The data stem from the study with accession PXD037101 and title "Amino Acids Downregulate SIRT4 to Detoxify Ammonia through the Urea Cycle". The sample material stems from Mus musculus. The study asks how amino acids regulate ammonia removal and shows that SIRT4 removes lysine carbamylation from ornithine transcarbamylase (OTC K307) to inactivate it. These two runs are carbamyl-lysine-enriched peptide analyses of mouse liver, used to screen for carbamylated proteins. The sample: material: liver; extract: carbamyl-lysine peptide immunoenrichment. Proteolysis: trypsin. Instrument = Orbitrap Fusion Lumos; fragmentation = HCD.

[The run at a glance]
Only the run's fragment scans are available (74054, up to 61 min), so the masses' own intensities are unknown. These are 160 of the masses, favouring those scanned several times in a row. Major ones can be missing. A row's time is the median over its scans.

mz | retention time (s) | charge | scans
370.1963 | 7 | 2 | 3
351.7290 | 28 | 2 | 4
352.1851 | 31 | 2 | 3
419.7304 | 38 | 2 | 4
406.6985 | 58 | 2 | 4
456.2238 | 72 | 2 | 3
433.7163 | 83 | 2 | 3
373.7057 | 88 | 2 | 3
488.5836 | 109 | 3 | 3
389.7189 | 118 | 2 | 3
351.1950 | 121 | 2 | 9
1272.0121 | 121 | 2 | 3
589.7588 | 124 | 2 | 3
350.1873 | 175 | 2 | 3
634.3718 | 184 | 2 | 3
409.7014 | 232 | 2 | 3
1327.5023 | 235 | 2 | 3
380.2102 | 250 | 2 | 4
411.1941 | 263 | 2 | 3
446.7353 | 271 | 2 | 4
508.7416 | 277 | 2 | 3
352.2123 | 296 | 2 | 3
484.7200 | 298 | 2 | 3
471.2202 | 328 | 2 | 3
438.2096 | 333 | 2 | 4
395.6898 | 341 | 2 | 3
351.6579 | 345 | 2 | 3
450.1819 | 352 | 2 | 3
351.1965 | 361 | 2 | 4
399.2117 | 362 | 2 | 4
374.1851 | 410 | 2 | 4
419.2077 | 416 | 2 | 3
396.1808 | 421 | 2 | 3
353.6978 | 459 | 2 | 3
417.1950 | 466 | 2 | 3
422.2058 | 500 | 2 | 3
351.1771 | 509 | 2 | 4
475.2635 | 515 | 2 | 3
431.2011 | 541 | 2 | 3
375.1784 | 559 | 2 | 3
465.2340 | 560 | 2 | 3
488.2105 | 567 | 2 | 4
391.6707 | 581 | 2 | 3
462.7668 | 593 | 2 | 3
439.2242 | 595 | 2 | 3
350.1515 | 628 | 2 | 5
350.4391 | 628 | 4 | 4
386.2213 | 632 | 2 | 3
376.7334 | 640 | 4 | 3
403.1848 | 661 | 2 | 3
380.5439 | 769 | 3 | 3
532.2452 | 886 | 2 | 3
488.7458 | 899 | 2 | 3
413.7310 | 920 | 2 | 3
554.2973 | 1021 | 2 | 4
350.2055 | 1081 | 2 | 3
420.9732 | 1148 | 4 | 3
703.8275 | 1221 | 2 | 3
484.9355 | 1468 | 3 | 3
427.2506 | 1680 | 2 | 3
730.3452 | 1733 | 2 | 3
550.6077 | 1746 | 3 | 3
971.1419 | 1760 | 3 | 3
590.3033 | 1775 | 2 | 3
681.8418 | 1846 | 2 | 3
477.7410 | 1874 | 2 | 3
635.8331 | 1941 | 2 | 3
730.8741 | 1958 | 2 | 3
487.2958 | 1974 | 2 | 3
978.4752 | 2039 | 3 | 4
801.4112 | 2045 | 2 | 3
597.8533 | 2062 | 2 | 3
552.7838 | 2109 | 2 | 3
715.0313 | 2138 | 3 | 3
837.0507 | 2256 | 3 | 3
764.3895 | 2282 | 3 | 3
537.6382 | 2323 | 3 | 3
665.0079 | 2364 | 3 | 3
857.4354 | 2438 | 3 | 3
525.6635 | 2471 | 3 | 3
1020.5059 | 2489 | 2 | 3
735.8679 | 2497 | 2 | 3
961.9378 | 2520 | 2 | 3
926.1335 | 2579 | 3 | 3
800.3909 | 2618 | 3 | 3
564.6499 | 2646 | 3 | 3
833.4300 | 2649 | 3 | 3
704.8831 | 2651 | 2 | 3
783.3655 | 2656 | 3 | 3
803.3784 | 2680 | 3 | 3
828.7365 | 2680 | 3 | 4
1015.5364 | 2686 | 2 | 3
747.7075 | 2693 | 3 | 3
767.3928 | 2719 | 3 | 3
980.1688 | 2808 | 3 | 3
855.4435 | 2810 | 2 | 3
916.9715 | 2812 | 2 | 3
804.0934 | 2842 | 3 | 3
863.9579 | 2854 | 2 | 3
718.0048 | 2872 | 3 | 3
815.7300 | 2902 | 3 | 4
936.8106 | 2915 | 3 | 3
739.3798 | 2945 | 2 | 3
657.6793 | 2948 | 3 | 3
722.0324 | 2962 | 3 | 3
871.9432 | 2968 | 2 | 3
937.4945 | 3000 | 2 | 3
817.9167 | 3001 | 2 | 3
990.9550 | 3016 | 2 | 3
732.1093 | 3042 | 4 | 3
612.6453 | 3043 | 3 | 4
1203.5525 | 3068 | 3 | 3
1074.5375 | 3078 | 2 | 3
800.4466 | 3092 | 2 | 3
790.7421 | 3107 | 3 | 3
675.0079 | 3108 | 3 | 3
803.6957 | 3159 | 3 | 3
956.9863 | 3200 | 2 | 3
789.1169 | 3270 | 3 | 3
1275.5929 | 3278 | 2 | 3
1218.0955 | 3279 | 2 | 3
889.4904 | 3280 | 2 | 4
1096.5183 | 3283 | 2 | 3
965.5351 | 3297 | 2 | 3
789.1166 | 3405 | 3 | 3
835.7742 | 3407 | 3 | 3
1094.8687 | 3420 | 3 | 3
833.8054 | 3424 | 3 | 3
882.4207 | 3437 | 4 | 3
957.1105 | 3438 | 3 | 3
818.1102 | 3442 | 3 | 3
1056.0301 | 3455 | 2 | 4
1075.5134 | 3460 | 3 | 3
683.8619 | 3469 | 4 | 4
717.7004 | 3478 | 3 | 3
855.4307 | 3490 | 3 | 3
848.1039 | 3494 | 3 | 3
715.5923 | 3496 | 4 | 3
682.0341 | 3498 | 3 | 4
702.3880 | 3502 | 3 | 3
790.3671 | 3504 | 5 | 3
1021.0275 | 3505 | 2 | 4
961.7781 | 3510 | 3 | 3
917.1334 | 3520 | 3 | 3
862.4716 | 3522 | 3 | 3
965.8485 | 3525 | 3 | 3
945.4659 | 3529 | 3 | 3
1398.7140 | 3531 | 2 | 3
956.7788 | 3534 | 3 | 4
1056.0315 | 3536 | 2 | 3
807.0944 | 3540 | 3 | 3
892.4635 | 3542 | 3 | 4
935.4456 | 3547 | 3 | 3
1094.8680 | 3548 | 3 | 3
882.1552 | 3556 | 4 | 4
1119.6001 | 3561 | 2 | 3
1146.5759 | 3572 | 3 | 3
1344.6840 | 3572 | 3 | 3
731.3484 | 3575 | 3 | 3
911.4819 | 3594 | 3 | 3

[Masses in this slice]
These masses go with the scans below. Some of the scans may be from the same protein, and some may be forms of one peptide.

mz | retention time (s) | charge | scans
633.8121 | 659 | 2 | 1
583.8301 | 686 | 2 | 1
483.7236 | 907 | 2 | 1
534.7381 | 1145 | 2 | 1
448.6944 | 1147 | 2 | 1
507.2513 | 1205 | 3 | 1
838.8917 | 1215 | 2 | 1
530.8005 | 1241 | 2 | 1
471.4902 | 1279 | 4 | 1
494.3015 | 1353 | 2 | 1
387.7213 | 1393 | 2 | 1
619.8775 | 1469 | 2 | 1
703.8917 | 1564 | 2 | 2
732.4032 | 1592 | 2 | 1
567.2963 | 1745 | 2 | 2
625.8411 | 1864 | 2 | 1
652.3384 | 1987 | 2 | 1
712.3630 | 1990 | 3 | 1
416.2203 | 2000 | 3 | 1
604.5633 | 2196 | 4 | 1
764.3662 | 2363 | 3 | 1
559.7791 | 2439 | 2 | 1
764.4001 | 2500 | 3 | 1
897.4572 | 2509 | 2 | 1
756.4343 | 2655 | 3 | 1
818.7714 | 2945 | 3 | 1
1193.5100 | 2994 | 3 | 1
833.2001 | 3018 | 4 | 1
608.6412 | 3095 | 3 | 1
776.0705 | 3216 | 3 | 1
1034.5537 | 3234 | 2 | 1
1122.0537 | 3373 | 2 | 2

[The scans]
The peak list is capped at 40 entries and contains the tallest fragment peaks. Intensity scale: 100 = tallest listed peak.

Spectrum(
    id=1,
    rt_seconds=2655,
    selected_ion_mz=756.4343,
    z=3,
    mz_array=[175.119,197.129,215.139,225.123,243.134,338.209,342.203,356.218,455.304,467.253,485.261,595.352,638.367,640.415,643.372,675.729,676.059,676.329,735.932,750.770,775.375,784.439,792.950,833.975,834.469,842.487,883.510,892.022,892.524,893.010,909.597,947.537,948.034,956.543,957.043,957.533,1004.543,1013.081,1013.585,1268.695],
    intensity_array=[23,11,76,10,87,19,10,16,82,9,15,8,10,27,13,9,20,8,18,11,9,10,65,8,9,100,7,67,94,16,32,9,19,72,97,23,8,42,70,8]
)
Interpreted peaks:
175.119,y1+
640.415,y6+
909.597,y8+
455.304,y8++
643.372,y11++
735.932,y12++
792.950,y13++
842.487,y14++
892.022,y15++
956.543,y16++
1013.081,y17++
675.729,y17+++
243.134,b2+
356.218,b3+
485.261,b4+
784.439,y13-NH3++
833.975,y14-NH3++
883.510,y15-NH3++
947.537,y16-H2O++
948.034,y16-NH3++
225.123,b2-H2O+
338.209,b3-H2O+
467.253,b4-H2O+
215.139,a2+
342.203,int. LEV
676.059,y17+++ M+1
892.524,y15++ M+1
957.043,y16++ M+1
1013.585,y17++ M+1
Proposed sequence: ELLEVVNK[+57.0215]NFDLRPGVIVR
Match confidence: 90%

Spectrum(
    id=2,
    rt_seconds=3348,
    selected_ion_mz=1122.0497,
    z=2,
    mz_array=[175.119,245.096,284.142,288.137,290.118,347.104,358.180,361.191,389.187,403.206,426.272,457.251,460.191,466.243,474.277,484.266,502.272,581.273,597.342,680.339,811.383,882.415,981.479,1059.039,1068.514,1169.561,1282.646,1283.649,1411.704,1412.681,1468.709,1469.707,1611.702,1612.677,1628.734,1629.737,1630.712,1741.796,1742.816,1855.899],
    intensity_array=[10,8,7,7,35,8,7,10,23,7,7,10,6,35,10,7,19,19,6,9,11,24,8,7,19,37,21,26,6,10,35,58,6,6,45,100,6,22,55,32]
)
Interpreted peaks:
175.119,y1+
466.243,y3+
581.273,y4+
680.339,y5+
811.383,y6+
882.415,y7+
981.479,y8+
1068.514,y9+
1169.561,y10+
1282.646,y11+
1411.704,y12+
1468.709,y13+
1628.734,y14+
1741.796,y15+
290.118,b3+
389.187,b4+
502.272,b5+
1611.702,y14-NH3+
484.266,b5-H2O+
597.342,b6-H2O+
361.191,a4+
474.277,a5+
288.137,int. GMV
347.104,int. C[+57.0215]GE
1283.649,y11+ M+1
1469.707,y13+ M+1
Proposed sequence: TGMVLLC[+57.0215]GEITSVAMVDYQR
Match confidence: 99%

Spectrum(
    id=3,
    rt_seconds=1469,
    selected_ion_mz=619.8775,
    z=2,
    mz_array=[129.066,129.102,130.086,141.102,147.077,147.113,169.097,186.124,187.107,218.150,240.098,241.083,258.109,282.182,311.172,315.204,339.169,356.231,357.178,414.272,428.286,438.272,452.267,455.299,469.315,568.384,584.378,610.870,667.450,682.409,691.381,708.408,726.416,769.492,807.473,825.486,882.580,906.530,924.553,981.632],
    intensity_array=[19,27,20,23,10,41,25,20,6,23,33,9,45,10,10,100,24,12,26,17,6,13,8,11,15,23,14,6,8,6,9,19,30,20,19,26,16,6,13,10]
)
Interpreted peaks:
147.113,y1+
218.150,y2+
315.204,y3+
414.272,y4+
584.378,y6+
769.492,y7+
882.580,y8+
258.109,b2+
357.178,b3+
726.416,b6+
825.486,b7+
924.553,b8+
129.102,y1-H2O+
130.086,y1-NH3+
240.098,b2-H2O+
241.083,b2-NH3+
339.169,b3-H2O+
708.408,b6-H2O+
807.473,b7-H2O+
610.870,parent-H2O++
141.102,int. PA-CO
169.097,int. PA
356.231,int. K[+57.0215]AV
455.299,int. K[+57.0215]AVV
469.315,int. VIK[+57.0215]A
Proposed sequence: EQVIK[+57.0215]AVVPAK
Match confidence: 90%

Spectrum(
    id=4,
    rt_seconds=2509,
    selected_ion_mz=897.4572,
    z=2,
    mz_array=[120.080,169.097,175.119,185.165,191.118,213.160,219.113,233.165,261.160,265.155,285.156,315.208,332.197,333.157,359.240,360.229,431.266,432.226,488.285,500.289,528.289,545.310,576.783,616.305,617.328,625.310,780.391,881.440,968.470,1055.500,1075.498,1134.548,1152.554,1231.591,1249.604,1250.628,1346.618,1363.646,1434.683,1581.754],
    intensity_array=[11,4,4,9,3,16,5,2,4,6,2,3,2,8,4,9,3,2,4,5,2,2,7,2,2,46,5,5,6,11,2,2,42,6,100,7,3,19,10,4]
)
Interpreted peaks:
175.119,y1+
359.240,y3+
488.285,y4+
617.328,y5+
780.391,y6+
881.440,y7+
968.470,y8+
1055.500,y9+
1152.554,y10+
576.783,y10++
1249.604,y11+
625.310,y11++
1363.646,y12+
1434.683,y13+
1581.754,y14+
213.160,b2+
360.229,b3+
431.266,b4+
545.310,b5+
1134.548,y10-H2O+
1231.591,y11-H2O+
616.305,y11-H2O++
1346.618,y12-NH3+
528.289,b5-NH3+
185.165,a2+
191.118,int. FA-CO
219.113,int. FA
233.165,int. LF-CO
261.160,int. LF
332.197,int. LFA
333.157,int. FAN
120.080,F immonium
Proposed sequence: VLFANPPSSTYEEALR
Match confidence: 99%

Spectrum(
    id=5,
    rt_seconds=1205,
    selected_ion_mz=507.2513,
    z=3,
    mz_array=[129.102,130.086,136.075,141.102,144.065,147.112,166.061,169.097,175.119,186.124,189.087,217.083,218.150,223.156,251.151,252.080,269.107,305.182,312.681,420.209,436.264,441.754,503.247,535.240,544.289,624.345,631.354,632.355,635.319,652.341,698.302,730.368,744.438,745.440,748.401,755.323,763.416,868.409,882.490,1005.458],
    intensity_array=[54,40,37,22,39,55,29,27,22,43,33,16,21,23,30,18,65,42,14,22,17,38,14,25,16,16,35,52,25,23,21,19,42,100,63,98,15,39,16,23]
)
Interpreted peaks:
147.112,y1+
218.150,y2+
305.182,y3+
420.209,y4+
535.240,y5+
698.302,y6+
755.323,y7+
868.409,y8+
1005.458,y9+
217.083,b2+
652.341,b5+
129.102,y1-H2O+
130.086,y1-NH3+
635.319,b5-NH3+
748.401,b6-NH3+
189.087,a2+
624.345,a5+
223.156,int. HI-CO
251.151,int. HI
436.264,int. IK[+57.0215]H
136.075,Y immonium
Proposed sequence: DTIK[+57.0215]HIGYDDSAK
Match confidence: 70%

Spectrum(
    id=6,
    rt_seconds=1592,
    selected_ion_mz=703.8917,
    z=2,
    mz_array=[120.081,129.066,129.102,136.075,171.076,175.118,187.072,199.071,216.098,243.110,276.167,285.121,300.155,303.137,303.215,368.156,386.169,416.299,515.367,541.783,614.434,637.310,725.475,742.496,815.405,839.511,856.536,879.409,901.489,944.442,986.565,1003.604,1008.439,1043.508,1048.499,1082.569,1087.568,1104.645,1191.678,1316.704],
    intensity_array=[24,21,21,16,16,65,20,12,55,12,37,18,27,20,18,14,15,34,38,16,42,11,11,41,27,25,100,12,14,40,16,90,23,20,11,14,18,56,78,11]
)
Interpreted peaks:
175.118,y1+
303.215,y2+
416.299,y3+
515.367,y4+
614.434,y5+
742.496,y6+
856.536,y7+
1003.604,y8+
1104.645,y9+
1191.678,y10+
216.098,b2+
725.475,y6-NH3+
839.511,y7-NH3+
986.565,y8-NH3+
199.071,b2-NH3+
285.121,b3-H2O+
386.169,b4-H2O+
243.110,int. NQ
120.081,F immonium
Proposed sequence: TNSTFNQVVLKR
Match confidence: 99%

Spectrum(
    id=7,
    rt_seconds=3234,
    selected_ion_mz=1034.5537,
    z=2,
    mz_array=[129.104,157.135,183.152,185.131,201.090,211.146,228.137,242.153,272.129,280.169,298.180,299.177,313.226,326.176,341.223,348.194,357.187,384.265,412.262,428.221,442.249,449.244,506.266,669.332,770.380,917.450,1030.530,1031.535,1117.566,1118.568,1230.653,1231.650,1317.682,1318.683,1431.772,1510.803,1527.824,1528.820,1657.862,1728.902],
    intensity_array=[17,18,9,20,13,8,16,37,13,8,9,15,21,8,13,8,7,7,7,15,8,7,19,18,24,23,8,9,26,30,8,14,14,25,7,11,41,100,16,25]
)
Interpreted peaks:
348.194,y3+
449.244,y4+
506.266,y5+
669.332,y6+
770.380,y7+
917.450,y8+
1030.530,y9+
1117.566,y10+
1230.653,y11+
1317.682,y12+
1527.824,y14+
185.131,b2+
242.153,b3+
341.223,b4+
412.262,b5+
129.104,y1-H2O+
1510.803,y14-NH3+
157.135,a2+
313.226,a4+
384.265,a5+
183.152,int. PL-CO
201.090,int. AE
211.146,int. PL
228.137,int. GVA
280.169,int. PLS-H2O
298.180,int. PLS
1031.535,y9+ M+1
1118.568,y10+ M+1
Proposed sequence: AIGVAEPLSISIFTYGTSNK
Match confidence: 99%

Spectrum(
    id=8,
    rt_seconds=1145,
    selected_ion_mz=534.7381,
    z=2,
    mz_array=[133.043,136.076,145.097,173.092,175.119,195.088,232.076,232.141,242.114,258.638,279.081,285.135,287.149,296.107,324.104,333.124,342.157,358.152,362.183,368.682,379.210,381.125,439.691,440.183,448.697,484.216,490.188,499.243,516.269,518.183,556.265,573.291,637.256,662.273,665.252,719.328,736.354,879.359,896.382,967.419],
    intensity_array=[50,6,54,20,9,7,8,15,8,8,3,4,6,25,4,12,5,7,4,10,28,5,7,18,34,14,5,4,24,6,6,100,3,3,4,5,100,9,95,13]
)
Interpreted peaks:
175.119,y1+
232.141,y2+
379.210,y3+
516.269,y4+
258.638,y4++
573.291,y5+
287.149,y5++
736.354,y6+
368.682,y6++
896.382,y7+
448.697,y7++
967.419,y8+
484.216,y8++
173.092,b2+
333.124,b3+
362.183,y3-NH3+
499.243,y4-NH3+
556.265,y5-NH3+
719.328,y6-NH3+
879.359,y7-NH3+
440.183,y7-NH3++
145.097,a2+
195.088,int. GH
232.076,int. AC[+57.0215]
285.135,int. HF
296.107,int. C[+57.0215]Y-CO
324.104,int. C[+57.0215]Y
342.157,int. GHF
358.152,int. YGH
381.125,int. C[+57.0215]YG
518.183,int. C[+57.0215]YGH
133.043,C(cam) immonium
136.076,Y immonium
Proposed sequence: TAC[+57.0215]YGHFGR
Match confidence: 99%

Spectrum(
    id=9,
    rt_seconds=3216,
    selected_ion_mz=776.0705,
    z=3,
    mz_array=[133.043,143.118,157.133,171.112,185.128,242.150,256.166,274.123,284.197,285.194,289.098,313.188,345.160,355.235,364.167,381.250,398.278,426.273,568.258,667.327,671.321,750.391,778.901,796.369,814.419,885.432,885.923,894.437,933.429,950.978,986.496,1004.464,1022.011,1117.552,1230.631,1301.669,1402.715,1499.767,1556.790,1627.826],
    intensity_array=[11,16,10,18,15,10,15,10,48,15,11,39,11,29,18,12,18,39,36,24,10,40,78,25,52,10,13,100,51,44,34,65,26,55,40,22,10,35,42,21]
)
Interpreted peaks:
364.167,y3+
568.258,y5+
667.327,y6+
796.369,y7+
933.429,y8+
1004.464,y9+
1117.552,y10+
1230.631,y11+
1301.669,y12+
1402.715,y13+
1499.767,y14+
750.391,y14++
1556.790,y15+
778.901,y15++
1627.826,y16+
814.419,y16++
894.437,y17++
950.978,y18++
986.496,y19++
1022.011,y20++
171.112,b2+
284.197,b3+
355.235,b4+
426.273,b5+
885.432,y17-H2O++
885.923,y17-NH3++
143.118,a2+
398.278,a5+
157.133,int. IA-CO
185.128,int. IA
256.166,int. IAA
274.123,int. IC[+57.0215]
289.098,int. C[+57.0215]AG
345.160,int. AIC[+57.0215]
133.043,C(cam) immonium
Proposed sequence: GLIAAIC[+57.0215]AGPTALLAHEVGFGC[+57.0215]K
Match confidence: 99%

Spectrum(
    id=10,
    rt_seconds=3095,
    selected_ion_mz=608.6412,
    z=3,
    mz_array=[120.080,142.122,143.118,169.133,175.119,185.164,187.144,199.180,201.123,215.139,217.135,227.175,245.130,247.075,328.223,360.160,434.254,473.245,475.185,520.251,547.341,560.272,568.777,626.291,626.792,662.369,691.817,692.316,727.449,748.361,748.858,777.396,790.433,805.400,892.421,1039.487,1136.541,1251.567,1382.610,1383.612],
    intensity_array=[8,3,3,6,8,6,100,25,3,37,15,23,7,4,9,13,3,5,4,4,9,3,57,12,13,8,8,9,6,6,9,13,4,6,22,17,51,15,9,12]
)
Interpreted peaks:
175.119,y1+
434.254,y3+
547.341,y4+
662.369,y5+
777.396,y6+
892.421,y7+
1039.487,y8+
520.251,y8++
1136.541,y9+
568.777,y9++
1251.567,y10+
626.291,y10++
1382.610,y11+
691.817,y11++
748.361,y12++
215.139,b2+
328.223,b3+
560.272,y9-NH3++
187.144,a2+
199.180,int. II-CO
217.135,int. LM-CO
227.175,int. II
245.130,int. LM
247.075,int. MD
360.160,int. LMD
473.245,int. ILMD
475.185,int. DPFD
120.080,F immonium
626.792,y10++ M+1
692.316,y11++ M+1
748.858,y12++ M+1
1383.612,y11+ M+1
Proposed sequence: TIILMDPFDDDLMKR as its M+1 isotope
Match confidence: 99%

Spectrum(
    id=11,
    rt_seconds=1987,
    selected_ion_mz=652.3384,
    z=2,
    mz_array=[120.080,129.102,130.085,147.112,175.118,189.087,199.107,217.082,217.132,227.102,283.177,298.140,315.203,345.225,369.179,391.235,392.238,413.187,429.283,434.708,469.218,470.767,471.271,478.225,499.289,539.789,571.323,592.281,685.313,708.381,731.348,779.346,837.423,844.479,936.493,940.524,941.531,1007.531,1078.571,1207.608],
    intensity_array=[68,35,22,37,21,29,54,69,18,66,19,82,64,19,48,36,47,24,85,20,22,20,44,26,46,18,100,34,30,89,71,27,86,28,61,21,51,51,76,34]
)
Interpreted peaks:
147.112,y1+
429.283,y3+
940.524,y7+
470.767,y7++
217.082,b2+
129.102,y1-H2O+
130.085,y1-NH3+
315.203,y2-NH3+
189.087,a2+
120.080,F immonium
Proposed sequence: SEFPWEVPK[+57.0215]K
Match confidence: 40%

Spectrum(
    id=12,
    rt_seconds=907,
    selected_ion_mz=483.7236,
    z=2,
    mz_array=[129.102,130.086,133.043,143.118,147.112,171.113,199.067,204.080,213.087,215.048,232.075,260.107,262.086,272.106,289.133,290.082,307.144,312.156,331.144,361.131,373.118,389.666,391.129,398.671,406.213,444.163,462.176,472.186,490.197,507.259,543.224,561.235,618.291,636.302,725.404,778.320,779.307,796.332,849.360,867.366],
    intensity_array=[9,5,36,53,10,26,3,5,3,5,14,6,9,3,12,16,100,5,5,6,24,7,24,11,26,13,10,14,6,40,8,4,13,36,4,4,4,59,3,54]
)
Interpreted peaks:
147.112,y1+
307.144,y2+
406.213,y3+
507.259,y4+
636.302,y5+
796.332,y6+
398.671,y6++
867.366,y7+
171.113,b2+
331.144,b3+
561.235,b5+
129.102,y1-H2O+
130.086,y1-NH3+
289.133,y2-H2O+
618.291,y5-H2O+
778.320,y6-H2O+
779.307,y6-NH3+
389.666,y6-H2O++
849.360,y7-H2O+
543.224,b5-H2O+
143.118,a2+
204.080,int. AC[+57.0215]-CO
232.075,int. AC[+57.0215]
260.107,int. VC[+57.0215]
262.086,int. C[+57.0215]E-CO
290.082,int. C[+57.0215]E
373.118,int. C[+57.0215]ET-H2O
391.129,int. C[+57.0215]ET
490.197,int. C[+57.0215]ETV
133.043,C(cam) immonium
Proposed sequence: VAC[+57.0215]ETVC[+57.0215]K
Match confidence: 99%

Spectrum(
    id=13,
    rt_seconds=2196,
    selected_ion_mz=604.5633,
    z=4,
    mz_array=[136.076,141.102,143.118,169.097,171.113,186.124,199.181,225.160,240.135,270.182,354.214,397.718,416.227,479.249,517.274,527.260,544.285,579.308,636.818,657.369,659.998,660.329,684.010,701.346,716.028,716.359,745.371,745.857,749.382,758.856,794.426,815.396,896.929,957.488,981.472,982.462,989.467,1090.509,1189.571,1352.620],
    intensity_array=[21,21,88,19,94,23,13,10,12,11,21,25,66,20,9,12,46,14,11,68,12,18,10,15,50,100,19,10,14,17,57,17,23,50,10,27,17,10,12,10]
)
Interpreted peaks:
416.227,y4+
544.285,y5+
657.369,y6+
794.426,y7+
397.718,y7++
957.488,y8+
479.249,y8++
579.308,y10++
636.818,y11++
701.346,y12++
758.856,y13++
815.396,y14++
896.929,y15++
659.998,y16+++
716.028,y18+++
171.113,b2+
270.182,b3+
527.260,y5-NH3+
143.118,a2+
141.102,int. PA-CO
169.097,int. PA
354.214,int. PAK[+57.0215]
517.274,int. PAK[+57.0215]Y
136.076,Y immonium
660.329,y16+++ M+1
716.359,y18+++ M+1
Proposed sequence: AVVPAK[+57.0215]YLDEDTVYHLQPSGR
Match confidence: 85%

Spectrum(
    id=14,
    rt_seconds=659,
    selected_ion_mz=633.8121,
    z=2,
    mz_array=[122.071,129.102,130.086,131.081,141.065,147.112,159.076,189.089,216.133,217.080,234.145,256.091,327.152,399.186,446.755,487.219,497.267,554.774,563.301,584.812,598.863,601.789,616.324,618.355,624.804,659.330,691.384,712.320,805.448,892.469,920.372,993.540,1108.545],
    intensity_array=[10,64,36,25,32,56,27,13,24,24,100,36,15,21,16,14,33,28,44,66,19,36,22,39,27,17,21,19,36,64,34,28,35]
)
Interpreted peaks:
147.112,y1+
234.145,y2+
563.301,y5+
805.448,y7+
892.469,y8+
497.267,y9++
1108.545,y10+
554.774,y10++
159.076,b2+
129.102,y1-H2O+
130.086,y1-NH3+
216.133,y2-H2O+
141.065,b2-H2O+
256.091,b3-H2O+
131.081,a2+
624.804,parent-H2O++
217.080,int. TD
Proposed sequence: GTDTSNKSEISK
Match confidence: 99%

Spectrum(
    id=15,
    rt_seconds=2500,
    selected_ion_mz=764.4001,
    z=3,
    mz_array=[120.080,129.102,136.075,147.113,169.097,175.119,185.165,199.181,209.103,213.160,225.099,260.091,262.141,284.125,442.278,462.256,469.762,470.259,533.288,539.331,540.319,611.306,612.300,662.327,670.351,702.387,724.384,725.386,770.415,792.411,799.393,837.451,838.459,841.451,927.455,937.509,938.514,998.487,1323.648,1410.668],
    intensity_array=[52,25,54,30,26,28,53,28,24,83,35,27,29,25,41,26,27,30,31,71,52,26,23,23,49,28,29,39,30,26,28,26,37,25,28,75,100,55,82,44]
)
Interpreted peaks:
175.119,y1+
799.393,y6+
927.455,y7+
998.487,y8+
1323.648,y11+
662.327,y11++
1410.668,y12+
213.160,b2+
185.165,a2+
Proposed sequence: VLVALEQQSPDIAQC[+57.0215]VHLDR
Match confidence: 90%

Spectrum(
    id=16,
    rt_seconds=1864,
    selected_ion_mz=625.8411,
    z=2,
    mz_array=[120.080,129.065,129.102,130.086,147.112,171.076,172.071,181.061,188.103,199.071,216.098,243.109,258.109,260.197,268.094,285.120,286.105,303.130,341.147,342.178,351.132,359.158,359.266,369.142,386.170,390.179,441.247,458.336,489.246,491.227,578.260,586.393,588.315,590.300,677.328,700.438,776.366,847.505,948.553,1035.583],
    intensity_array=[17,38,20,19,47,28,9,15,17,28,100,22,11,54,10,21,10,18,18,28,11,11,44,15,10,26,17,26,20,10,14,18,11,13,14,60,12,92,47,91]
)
Compared with scan 6, the neutral mass is about 156.10 Da lighter. Recurring here: scan 6's b2+. Moved by the same mass: that scan's y2+ to 147.112 (y1+ here), y3+ to 260.197 (y2+ here), y4+ to 359.266 (y3+ here), y5+ to 458.336 (y4+ here), y6+ to 586.393 (y5+ here).
Interpreted peaks:
147.112,y1+
260.197,y2+
359.266,y3+
458.336,y4+
586.393,y5+
700.438,y6+
847.505,y7+
948.553,y8+
1035.583,y9+
216.098,b2+
303.130,b3+
129.102,y1-H2O+
130.086,y1-NH3+
199.071,b2-NH3+
285.120,b3-H2O+
286.105,b3-NH3+
386.170,b4-H2O+
188.103,a2+
243.109,int. NQ
342.178,int. NQV
390.179,int. FNQ
441.247,int. NQVV
489.246,int. FNQV
491.227,int. TFNQ
120.080,F immonium
Proposed sequence: TNSTFNQVVLK
Match confidence: 99%

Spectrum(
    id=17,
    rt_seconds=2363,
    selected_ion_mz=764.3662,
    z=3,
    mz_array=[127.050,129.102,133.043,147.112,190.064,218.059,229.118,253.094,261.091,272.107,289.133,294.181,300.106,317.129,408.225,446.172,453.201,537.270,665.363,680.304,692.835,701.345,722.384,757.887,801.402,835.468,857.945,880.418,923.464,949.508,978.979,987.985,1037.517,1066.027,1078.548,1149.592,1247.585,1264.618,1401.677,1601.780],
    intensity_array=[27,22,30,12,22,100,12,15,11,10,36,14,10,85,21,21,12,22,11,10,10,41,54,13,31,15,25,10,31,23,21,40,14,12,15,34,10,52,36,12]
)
Interpreted peaks:
147.112,y1+
294.181,y2+
408.225,y3+
537.270,y4+
665.363,y5+
722.384,y6+
835.468,y7+
949.508,y8+
1078.548,y9+
1149.592,y10+
1264.618,y11+
1401.677,y12+
701.345,y12++
757.887,y13++
1601.780,y14+
801.402,y14++
857.945,y15++
923.464,y16++
987.985,y17++
1037.517,y18++
1066.027,y19++
218.059,b2+
317.129,b3+
446.172,b4+
129.102,y1-H2O+
1247.585,y11-NH3+
692.835,y12-NH3++
978.979,y17-H2O++
133.043,a1+
190.064,a2+
289.133,a3+
229.118,int. VE
253.094,int. HD
261.091,int. EM
Proposed sequence: C[+57.0215]GVEMLSLHDAENIGKENFK
Match confidence: 99%

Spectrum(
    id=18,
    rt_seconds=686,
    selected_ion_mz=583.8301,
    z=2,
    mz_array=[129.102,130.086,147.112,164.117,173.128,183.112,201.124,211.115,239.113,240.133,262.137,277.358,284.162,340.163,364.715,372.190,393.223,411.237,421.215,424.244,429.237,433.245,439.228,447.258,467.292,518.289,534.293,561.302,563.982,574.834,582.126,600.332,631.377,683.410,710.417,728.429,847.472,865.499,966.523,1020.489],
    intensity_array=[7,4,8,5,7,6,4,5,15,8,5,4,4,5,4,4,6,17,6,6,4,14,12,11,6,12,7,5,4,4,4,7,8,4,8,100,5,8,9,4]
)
Interpreted peaks:
147.112,y1+
262.137,y2+
447.258,y3+
518.289,y4+
631.377,y5+
728.429,y6+
364.715,y6++
865.499,y7+
433.245,y7++
966.523,y8+
534.293,y9++
201.124,b2+
439.228,b4+
129.102,y1-H2O+
130.086,y1-NH3+
429.237,y3-H2O+
710.417,y6-H2O+
847.472,y7-H2O+
424.244,y7-H2O++
183.112,b2-H2O+
284.162,b3-H2O+
421.215,b4-H2O+
173.128,a2+
574.834,parent-H2O++
239.113,int. TH
340.163,int. TTH
467.292,int. PLAK[+57.0215]
Proposed sequence: VTTHPLAK[+57.0215]DK
Match confidence: 75%

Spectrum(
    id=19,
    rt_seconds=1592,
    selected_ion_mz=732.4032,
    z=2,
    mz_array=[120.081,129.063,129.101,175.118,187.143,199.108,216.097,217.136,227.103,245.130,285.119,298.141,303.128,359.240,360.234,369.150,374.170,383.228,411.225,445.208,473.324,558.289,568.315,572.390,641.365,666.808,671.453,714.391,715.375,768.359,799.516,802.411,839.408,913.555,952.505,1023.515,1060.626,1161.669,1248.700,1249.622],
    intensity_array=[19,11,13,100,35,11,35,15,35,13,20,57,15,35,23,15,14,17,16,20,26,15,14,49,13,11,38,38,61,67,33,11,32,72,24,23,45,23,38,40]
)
Against scan 6, the neutral mass is about 57.02 Da heavier. Recurring here: that scan's b2+ and y1+. Shifted by that mass: scan 6's y2+ to 360.234, y4+ to 572.390, y5+ to 671.453, y6+ to 799.516, y7+ to 913.555.
Interpreted peaks:
175.118,y1+
360.234,y2+
572.390,y4+
671.453,y5+
799.516,y6+
913.555,y7+
1060.626,y8+
1161.669,y9+
1248.700,y10+
216.097,b2+
303.128,b3+
285.119,b3-H2O+
120.081,F immonium
Proposed sequence: TNSTFNQVVLK[+57.0215]R
Match confidence: 90%

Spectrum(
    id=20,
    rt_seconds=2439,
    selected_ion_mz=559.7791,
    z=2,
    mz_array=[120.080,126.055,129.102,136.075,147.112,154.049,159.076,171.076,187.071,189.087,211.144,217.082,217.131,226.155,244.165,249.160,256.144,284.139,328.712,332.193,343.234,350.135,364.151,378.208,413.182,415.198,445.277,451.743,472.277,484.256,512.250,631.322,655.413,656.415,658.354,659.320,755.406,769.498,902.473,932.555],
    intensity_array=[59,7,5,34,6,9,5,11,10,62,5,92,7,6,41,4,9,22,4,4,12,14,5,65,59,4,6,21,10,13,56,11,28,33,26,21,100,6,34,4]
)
Interpreted peaks:
147.112,y1+
244.165,y2+
343.234,y3+
472.277,y4+
658.354,y5+
755.406,y6+
378.208,y6++
902.473,y7+
451.743,y7++
217.082,b2+
364.151,b3+
129.102,y1-H2O+
226.155,y2-H2O+
189.087,a2+
256.144,int. PW-CO
284.139,int. PW
413.182,int. PWE
415.198,int. WEV
512.250,int. PWEV
120.080,F immonium
Proposed sequence: SEFPWEVPK
Match confidence: 99%
Looks chimeric with: GEYLPLLQGK (2+, m/z 559.32): b2+ 187.071, y3+ 332.193, b3+ 350.135, y4+ 445.277, y6+ 655.413

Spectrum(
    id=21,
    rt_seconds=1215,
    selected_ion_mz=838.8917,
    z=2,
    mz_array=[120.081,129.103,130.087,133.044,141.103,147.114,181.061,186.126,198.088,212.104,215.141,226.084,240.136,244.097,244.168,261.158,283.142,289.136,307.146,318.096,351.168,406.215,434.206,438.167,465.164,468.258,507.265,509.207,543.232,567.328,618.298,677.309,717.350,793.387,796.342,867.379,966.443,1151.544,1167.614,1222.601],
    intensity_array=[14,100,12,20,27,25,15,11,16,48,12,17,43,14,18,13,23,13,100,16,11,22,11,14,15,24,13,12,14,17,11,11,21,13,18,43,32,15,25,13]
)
Compared with scan 12, the neutral mass is about 710.34 Da heavier. Recurring here: scan 12's y1+, y2+, y3+, y4+, y6+ and y7+.
Interpreted peaks:
147.114,y1+
307.146,y2+
406.215,y3+
507.265,y4+
796.342,y6+
867.379,y7+
966.443,y8+
1222.601,y10+
717.350,y12++
244.097,b2+
129.103,y1-H2O+
130.087,y1-NH3+
289.136,y2-H2O+
618.298,y5-H2O+
226.084,b2-H2O+
438.167,b4-NH3+
509.207,b5-NH3+
793.387,b7-NH3+
677.309,b12-NH3++
212.104,int. PN
283.142,int. PNA
468.258,int. PNAK[+57.0215]
567.328,int. PNAK[+57.0215]V
133.044,C(cam) immonium
Proposed sequence: QDPNAK[+57.0215]VAC[+57.0215]ETVC[+57.0215]K
Match confidence: 75%

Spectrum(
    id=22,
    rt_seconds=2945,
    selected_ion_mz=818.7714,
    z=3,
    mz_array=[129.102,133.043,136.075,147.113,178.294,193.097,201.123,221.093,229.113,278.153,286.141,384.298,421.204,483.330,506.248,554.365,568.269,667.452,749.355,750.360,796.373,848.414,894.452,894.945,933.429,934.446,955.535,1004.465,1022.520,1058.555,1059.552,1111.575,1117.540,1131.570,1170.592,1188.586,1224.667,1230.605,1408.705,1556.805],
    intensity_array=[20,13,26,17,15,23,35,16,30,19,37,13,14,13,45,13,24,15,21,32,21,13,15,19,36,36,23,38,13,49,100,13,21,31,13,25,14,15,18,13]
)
Against scan 9, this peptide measures about 128.10 Da heavier. Shared peaks include scan 9's y7+, y8+, y9+, y10+ and y15+. Shifted by that mass: scan 9's b4+ to 483.330 (b5+ here), b5+ to 554.365 (b6+ here).
Interpreted peaks:
147.113,y1+
796.373,y7+
933.429,y8+
1004.465,y9+
1117.540,y10+
1556.805,y15+
483.330,b5+
554.365,b6+
667.452,b7+
955.535,b10+
1224.667,b13+
129.102,y1-H2O+
286.141,int. EVG
133.043,C(cam) immonium
Proposed sequence: KGLIAAIC[+57.0215]AGPTALLAHEVGFGC[+57.0215]K
Match confidence: 90%

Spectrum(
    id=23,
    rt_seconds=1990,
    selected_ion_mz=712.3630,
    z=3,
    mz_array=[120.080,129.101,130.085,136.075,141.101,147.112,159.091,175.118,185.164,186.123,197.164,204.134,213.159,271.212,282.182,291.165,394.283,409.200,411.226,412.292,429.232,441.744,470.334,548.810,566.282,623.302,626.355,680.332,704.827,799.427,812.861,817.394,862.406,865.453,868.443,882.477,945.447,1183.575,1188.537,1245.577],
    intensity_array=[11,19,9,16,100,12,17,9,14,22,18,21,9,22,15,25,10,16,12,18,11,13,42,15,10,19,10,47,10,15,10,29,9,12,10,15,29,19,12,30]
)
Interpreted peaks:
147.112,y1+
204.134,y2+
291.165,y3+
566.282,y6+
680.332,y8+
817.394,y9+
409.200,y9++
945.447,y11+
1188.537,y13+
1245.577,y14+
623.302,y14++
704.827,y15++
812.861,y17++
862.406,y18++
412.292,b3+
129.101,y1-H2O+
130.085,y1-NH3+
186.123,y2-H2O+
282.182,b2-NH3+
141.101,b2-H2O++
394.283,b3-H2O+
271.212,a2+
185.164,int. IV-CO
213.159,int. IV
429.232,int. IVDT
120.080,F immonium
136.075,Y immonium
159.091,W immonium
Proposed sequence: K[+57.0215]IIVDTYGGWGAHGGGAFSGK
Match confidence: 55%
Other possibilities: [+57.0215]-KIIVDTYGGWGAHGGGAFSGK (30%)
These differ only in where the modification sits.

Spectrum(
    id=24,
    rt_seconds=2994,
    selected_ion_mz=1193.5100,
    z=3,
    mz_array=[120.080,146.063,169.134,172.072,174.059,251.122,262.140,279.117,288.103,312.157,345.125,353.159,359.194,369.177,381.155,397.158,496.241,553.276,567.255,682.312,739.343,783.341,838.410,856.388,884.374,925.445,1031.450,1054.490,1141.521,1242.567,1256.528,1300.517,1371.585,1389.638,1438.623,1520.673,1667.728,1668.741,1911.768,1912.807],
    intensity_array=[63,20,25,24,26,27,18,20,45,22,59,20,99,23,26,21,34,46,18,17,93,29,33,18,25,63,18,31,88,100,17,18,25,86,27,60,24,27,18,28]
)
Interpreted peaks:
262.140,y2+
359.194,y3+
553.276,y5+
682.312,y6+
739.343,y7+
838.410,y8+
925.445,y9+
1054.490,y10+
1141.521,y11+
1242.567,y12+
1389.638,y13+
1520.673,y14+
1667.728,y15+
174.059,b1+
288.103,b2+
345.125,b3+
1438.623,b13+
1911.768,b18+
146.063,a1+
172.072,int. NG
251.122,int. FM-CO
279.117,int. FM
312.157,int. PVD
369.177,int. GPVD
381.155,int. GEGH
120.080,F immonium
1668.741,y15+ M+1
Proposed sequence: [+42.0106]-MNGPVDGLC[+57.0215]DHSLSEEGAFMFTSESVGEGHPDK
Match confidence: 99%

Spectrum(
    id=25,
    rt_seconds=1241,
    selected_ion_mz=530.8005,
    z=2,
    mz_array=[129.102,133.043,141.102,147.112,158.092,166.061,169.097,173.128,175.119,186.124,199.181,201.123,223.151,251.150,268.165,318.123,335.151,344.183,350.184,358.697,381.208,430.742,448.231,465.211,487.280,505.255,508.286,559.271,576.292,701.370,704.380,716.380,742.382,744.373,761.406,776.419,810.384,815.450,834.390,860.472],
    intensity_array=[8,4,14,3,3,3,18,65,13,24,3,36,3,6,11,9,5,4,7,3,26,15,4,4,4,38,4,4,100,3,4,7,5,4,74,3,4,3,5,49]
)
Interpreted peaks:
175.119,y1+
335.151,y2+
448.231,y3+
505.255,y4+
576.292,y5+
761.406,y6+
381.208,y6++
860.472,y7+
430.742,y7++
487.280,y8++
201.123,b2+
158.092,y1-NH3+
318.123,y2-NH3+
559.271,y5-NH3+
173.128,a2+
133.043,C(cam) immonium
Proposed sequence: SLVK[+57.0215]AGLC[+57.0215]R
Match confidence: 90%

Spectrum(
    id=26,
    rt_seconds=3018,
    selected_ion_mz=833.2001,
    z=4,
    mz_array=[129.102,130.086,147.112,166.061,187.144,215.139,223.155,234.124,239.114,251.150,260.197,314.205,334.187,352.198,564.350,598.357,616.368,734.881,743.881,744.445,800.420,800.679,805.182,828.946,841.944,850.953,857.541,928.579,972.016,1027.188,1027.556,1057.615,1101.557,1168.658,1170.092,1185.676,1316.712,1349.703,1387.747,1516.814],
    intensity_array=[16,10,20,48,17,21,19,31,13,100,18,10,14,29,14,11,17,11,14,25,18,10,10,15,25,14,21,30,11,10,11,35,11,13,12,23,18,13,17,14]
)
Interpreted peaks:
147.112,y1+
260.197,y2+
616.368,y5+
857.541,y7+
928.579,y8+
1057.615,y9+
1185.676,y10+
1316.712,y11+
1387.747,y12+
1516.814,y13+
1101.557,y19++
1170.092,y20++
251.150,b2+
352.198,b3+
564.350,b5+
743.881,b13++
800.420,b14++
850.953,b15++
972.016,b17++
129.102,y1-H2O+
130.086,y1-NH3+
598.357,y5-H2O+
1168.658,y10-NH3+
334.187,b3-H2O+
734.881,b13-H2O++
841.944,b15-H2O++
223.155,a2+
828.946,parent-NH3++++
187.144,int. TI-CO
215.139,int. TI
239.114,int. HT
314.205,int. TIV
Proposed sequence: IHTIVISVQHNEDITLEAMQEALKEQVIK
Match confidence: 99%

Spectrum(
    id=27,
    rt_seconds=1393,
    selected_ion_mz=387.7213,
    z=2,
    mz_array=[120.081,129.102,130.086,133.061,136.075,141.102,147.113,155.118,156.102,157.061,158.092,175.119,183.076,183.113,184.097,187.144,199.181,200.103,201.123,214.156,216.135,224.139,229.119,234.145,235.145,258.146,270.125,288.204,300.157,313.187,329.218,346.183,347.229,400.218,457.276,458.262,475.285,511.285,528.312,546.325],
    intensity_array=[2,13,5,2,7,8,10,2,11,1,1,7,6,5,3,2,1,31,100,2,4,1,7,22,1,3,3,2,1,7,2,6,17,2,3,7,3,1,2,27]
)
Interpreted peaks:
147.113,y1+
234.145,y2+
347.229,y3+
475.285,y4+
546.325,y5+
229.119,b2+
300.157,b3+
129.102,y1-H2O+
130.086,y1-NH3+
216.135,y2-H2O+
329.218,y3-H2O+
457.276,y4-H2O+
458.262,y4-NH3+
528.312,y5-H2O+
201.123,a2+
200.103,int. AQ
313.187,int. IAQ
400.218,int. AQLS
Proposed sequence: DIAQLSK
Match confidence: 98%

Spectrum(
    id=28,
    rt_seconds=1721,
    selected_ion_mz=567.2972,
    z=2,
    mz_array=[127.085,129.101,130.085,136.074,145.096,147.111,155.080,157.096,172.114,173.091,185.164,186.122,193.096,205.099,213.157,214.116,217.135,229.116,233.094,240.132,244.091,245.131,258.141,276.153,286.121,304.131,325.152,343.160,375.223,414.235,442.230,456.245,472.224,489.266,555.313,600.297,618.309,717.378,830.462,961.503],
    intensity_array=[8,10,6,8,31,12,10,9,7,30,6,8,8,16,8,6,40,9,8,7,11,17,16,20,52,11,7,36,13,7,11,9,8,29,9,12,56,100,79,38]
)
Interpreted peaks:
147.111,y1+
276.153,y2+
375.223,y3+
489.266,y4+
618.309,y5+
717.378,y6+
830.462,y7+
961.503,y8+
173.091,b2+
304.131,b3+
129.101,y1-H2O+
130.085,y1-NH3+
258.141,y2-H2O+
600.297,y5-H2O+
155.080,b2-H2O+
286.121,b3-H2O+
145.096,a2+
186.122,int. NV-CO
205.099,int. TM-CO
214.116,int. NV
217.135,int. ML-CO
229.116,int. VE
233.094,int. TM
244.091,int. EN
245.131,int. ML
325.152,int. VEN-H2O
343.160,int. VEN
442.230,int. VENV
456.245,int. LVEN
Proposed sequence: ATMLVENVEK
Match confidence: 99%

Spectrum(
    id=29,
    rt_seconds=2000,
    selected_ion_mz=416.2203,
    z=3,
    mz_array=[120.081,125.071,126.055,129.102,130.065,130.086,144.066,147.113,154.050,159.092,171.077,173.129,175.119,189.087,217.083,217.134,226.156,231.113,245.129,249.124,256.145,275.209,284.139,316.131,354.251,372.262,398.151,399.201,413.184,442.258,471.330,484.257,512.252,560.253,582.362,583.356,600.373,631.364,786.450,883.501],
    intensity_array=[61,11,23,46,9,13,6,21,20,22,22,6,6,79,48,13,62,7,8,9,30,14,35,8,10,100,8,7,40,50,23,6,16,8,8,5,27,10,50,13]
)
Relative to scan 20, this peptide measures about 128.10 Da heavier. Recurring here: scan 20's b2+ and y1+. Shifted by that mass: scan 20's y2+ to 372.262 (y3+ here), y3+ to 471.330 (y4+ here), y4+ to 600.373 (y5+ here), y5+ to 786.450 (y6+ here), y6+ to 883.501 (y7+ here).
Interpreted peaks:
147.113,y1+
275.209,y2+
372.262,y3+
471.330,y4+
600.373,y5+
786.450,y6+
883.501,y7+
442.258,y7++
217.083,b2+
129.102,y1-H2O+
130.086,y1-NH3+
354.251,y3-H2O+
582.362,y5-H2O+
189.087,a2+
217.134,int. FP-CO
226.156,int. PK
245.129,int. FP
256.145,int. PW-CO
284.139,int. PW
316.131,int. WE
413.184,int. PWE
512.252,int. PWEV
560.253,int. EFPW
120.081,F immonium
159.092,W immonium
Proposed sequence: SEFPWEVPKK
Match confidence: 99%

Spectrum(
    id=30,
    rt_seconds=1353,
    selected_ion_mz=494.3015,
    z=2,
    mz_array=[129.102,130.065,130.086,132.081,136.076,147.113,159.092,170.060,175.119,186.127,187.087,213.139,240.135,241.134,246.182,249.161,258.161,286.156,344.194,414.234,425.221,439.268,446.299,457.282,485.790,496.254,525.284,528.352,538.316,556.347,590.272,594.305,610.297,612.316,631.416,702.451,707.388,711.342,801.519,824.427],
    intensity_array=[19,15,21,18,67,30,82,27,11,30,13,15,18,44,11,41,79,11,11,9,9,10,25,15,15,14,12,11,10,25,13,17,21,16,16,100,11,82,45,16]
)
Interpreted peaks:
147.113,y1+
246.182,y2+
446.299,y4+
631.416,y5+
702.451,y6+
801.519,y7+
286.156,b2+
129.102,y1-H2O+
130.086,y1-NH3+
525.284,b4-NH3+
612.316,b5-NH3+
258.161,a2+
485.790,parent-NH3++
344.194,int. AK[+57.0215]S
457.282,int. AK[+57.0215]SL
159.092,W immonium
Proposed sequence: WVAK[+57.0215]SLVK
Match confidence: 90%

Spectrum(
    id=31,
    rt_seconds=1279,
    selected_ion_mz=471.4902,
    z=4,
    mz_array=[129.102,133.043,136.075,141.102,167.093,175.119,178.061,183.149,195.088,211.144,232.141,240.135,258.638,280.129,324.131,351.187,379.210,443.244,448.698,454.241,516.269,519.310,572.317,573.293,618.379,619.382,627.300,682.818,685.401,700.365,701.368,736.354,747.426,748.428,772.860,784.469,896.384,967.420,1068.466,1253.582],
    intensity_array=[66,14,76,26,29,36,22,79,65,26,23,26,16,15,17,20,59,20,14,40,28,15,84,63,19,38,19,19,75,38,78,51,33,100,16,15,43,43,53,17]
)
Compared with scan 8, the neutral mass is about 814.47 Da heavier. Recurring here: that scan's y3+, y4+, y4++, y5+, y6+, y7+, y7++ and y8+.
Interpreted peaks:
175.119,y1+
232.141,y2+
379.210,y3+
516.269,y4+
258.638,y4++
573.293,y5+
736.354,y6+
896.384,y7+
448.698,y7++
967.420,y8+
1068.466,y9+
1253.582,y10+
627.300,y10++
772.860,y12++
682.818,y11-NH3++
133.043,C(cam) immonium
136.075,Y immonium
Proposed sequence: KPIYQK[+57.0215]TAC[+57.0215]YGHFGR
Match confidence: 90%

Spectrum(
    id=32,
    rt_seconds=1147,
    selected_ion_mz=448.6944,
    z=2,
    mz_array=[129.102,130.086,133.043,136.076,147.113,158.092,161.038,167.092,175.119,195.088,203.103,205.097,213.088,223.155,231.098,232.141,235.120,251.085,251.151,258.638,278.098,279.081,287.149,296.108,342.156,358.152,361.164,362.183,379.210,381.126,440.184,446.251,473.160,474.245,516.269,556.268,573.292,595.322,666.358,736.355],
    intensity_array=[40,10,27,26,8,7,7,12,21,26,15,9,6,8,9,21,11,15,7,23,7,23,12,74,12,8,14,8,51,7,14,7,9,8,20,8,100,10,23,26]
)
Compared with scan 8, the neutral mass is about 172.09 Da lighter. Recurring here: that scan's y1+, y2+, y3+, y4+, y4++, y5+, y5++ and y6+.
Interpreted peaks:
175.119,y1+
232.141,y2+
379.210,y3+
516.269,y4+
258.638,y4++
573.292,y5+
287.149,y5++
736.355,y6+
381.126,b3+
158.092,y1-NH3+
362.183,y3-NH3+
556.268,y5-NH3+
133.043,a1+
296.108,a2+
440.184,parent-NH3++
167.092,int. GH-CO
195.088,int. GH
205.097,int. FG
342.156,int. GHF
358.152,int. YGH
136.076,Y immonium
Proposed sequence: C[+57.0215]YGHFGR
Match confidence: 99%

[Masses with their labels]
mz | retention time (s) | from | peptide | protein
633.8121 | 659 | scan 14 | GTDTSNKSEISK | Spag9
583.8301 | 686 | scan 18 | VTTHPLAK[+57.0215]DK (uncertain) | Park7, if the peptide is right
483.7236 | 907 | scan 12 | VAC[+57.0215]ETVC[+57.0215]K | Mat1a
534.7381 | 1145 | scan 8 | TAC[+57.0215]YGHFGR | Mat1a
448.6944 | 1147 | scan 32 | C[+57.0215]YGHFGR | Mat1a
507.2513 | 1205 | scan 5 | DTIK[+57.0215]HIGYDDSAK (uncertain) | Mat1a, if the peptide is right
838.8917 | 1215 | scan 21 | QDPNAK[+57.0215]VAC[+57.0215]ETVC[+57.0215]K (uncertain) | Mat1a, if the peptide is right
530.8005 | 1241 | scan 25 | SLVK[+57.0215]AGLC[+57.0215]R | Mat1a
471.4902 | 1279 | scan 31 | KPIYQK[+57.0215]TAC[+57.0215]YGHFGR | Mat1a
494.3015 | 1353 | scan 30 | WVAK[+57.0215]SLVK | Mat1a (or a close relative)
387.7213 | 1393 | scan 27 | DIAQLSK | Rmdn1
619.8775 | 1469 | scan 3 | EQVIK[+57.0215]AVVPAK | Mat1a
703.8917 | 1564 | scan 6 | TNSTFNQVVLKR | Rpl18
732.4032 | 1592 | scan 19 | TNSTFNQVVLK[+57.0215]R | Rpl18
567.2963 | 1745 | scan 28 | ATMLVENVEK | Acsl5
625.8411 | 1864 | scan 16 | TNSTFNQVVLK | Rpl18
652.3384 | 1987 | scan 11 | SEFPWEVPK[+57.0215]K (only a guess) | Mat1a, if the peptide is right
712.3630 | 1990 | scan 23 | K[+57.0215]IIVDTYGGWGAHGGGAFSGK (site uncertain) | Mat1a (or a close relative)
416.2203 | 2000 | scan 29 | SEFPWEVPKK | Mat1a
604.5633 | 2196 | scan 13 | AVVPAK[+57.0215]YLDEDTVYHLQPSGR | Mat1a
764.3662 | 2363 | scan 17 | C[+57.0215]GVEMLSLHDAENIGKENFK | Acsl5
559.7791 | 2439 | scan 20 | SEFPWEVPK | Mat1a
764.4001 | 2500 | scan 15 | VLVALEQQSPDIAQC[+57.0215]VHLDR | Mat1a
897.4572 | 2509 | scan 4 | VLFANPPSSTYEEALR | Rmdn1
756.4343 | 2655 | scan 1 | ELLEVVNK[+57.0215]NFDLRPGVIVR | Mat1a
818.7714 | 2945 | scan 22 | KGLIAAIC[+57.0215]AGPTALLAHEVGFGC[+57.0215]K | Park7
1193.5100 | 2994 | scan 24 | [+42.0106]-MNGPVDGLC[+57.0215]DHSLSEEGAFMFTSESVGEGHPDK | Mat1a
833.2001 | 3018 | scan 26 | IHTIVISVQHNEDITLEAMQEALKEQVIK | Mat1a
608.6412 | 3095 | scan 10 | TIILMDPFDDDLMKR as its M+1 isotope | Acsl5
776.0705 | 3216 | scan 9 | GLIAAIC[+57.0215]AGPTALLAHEVGFGC[+57.0215]K | Park7
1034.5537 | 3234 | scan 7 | AIGVAEPLSISIFTYGTSNK | Mat1a
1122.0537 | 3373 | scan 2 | TGMVLLC[+57.0215]GEITSVAMVDYQR | Mat1a

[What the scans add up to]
- Scans 1, 2, 3, 7, 8, 12, 13, 15, 20, 23, 24, 25, 26, 29, 30, 31 and 32: 17 peptides of S-adenosylmethionine synthase isoform type-1 (Mat1a, Q91X83). These scans cover residues 1-33, 55-82, 107-126, 201-250, 266-286, 301-313, 322-341, 345-363 and 369-393 of its 396 residues. 2 of the peptides could also come from a close relative. Scans 5, 11 and 21 may belong here too.
- Scans 4 and 27: 2 peptides of Regulator of microtubule dynamics protein 1 (Rmdn1, Q9DCV4). These scans cover residues 122-128 and 226-241 of its 305 residues.
- Scans 6, 16 and 19: 2 peptides of Large ribosomal subunit protein eL18 (Rpl18, P35980). These scans cover residues 39-50 of its 188 residues.
- Scans 9 and 22: 2 peptides of Parkinson disease protein 7 homolog (Park7, Q99LX0). These scans cover residues 99-122 of its 189 residues. Scan 18 may belong here too.
- Scans 10, 17 and 28: 3 peptides of Long-chain-fatty-acid--CoA ligase 5 (Acsl5, Q8JZR0). These scans cover residues 191-200, 208-222 and 226-245 of its 683 residues.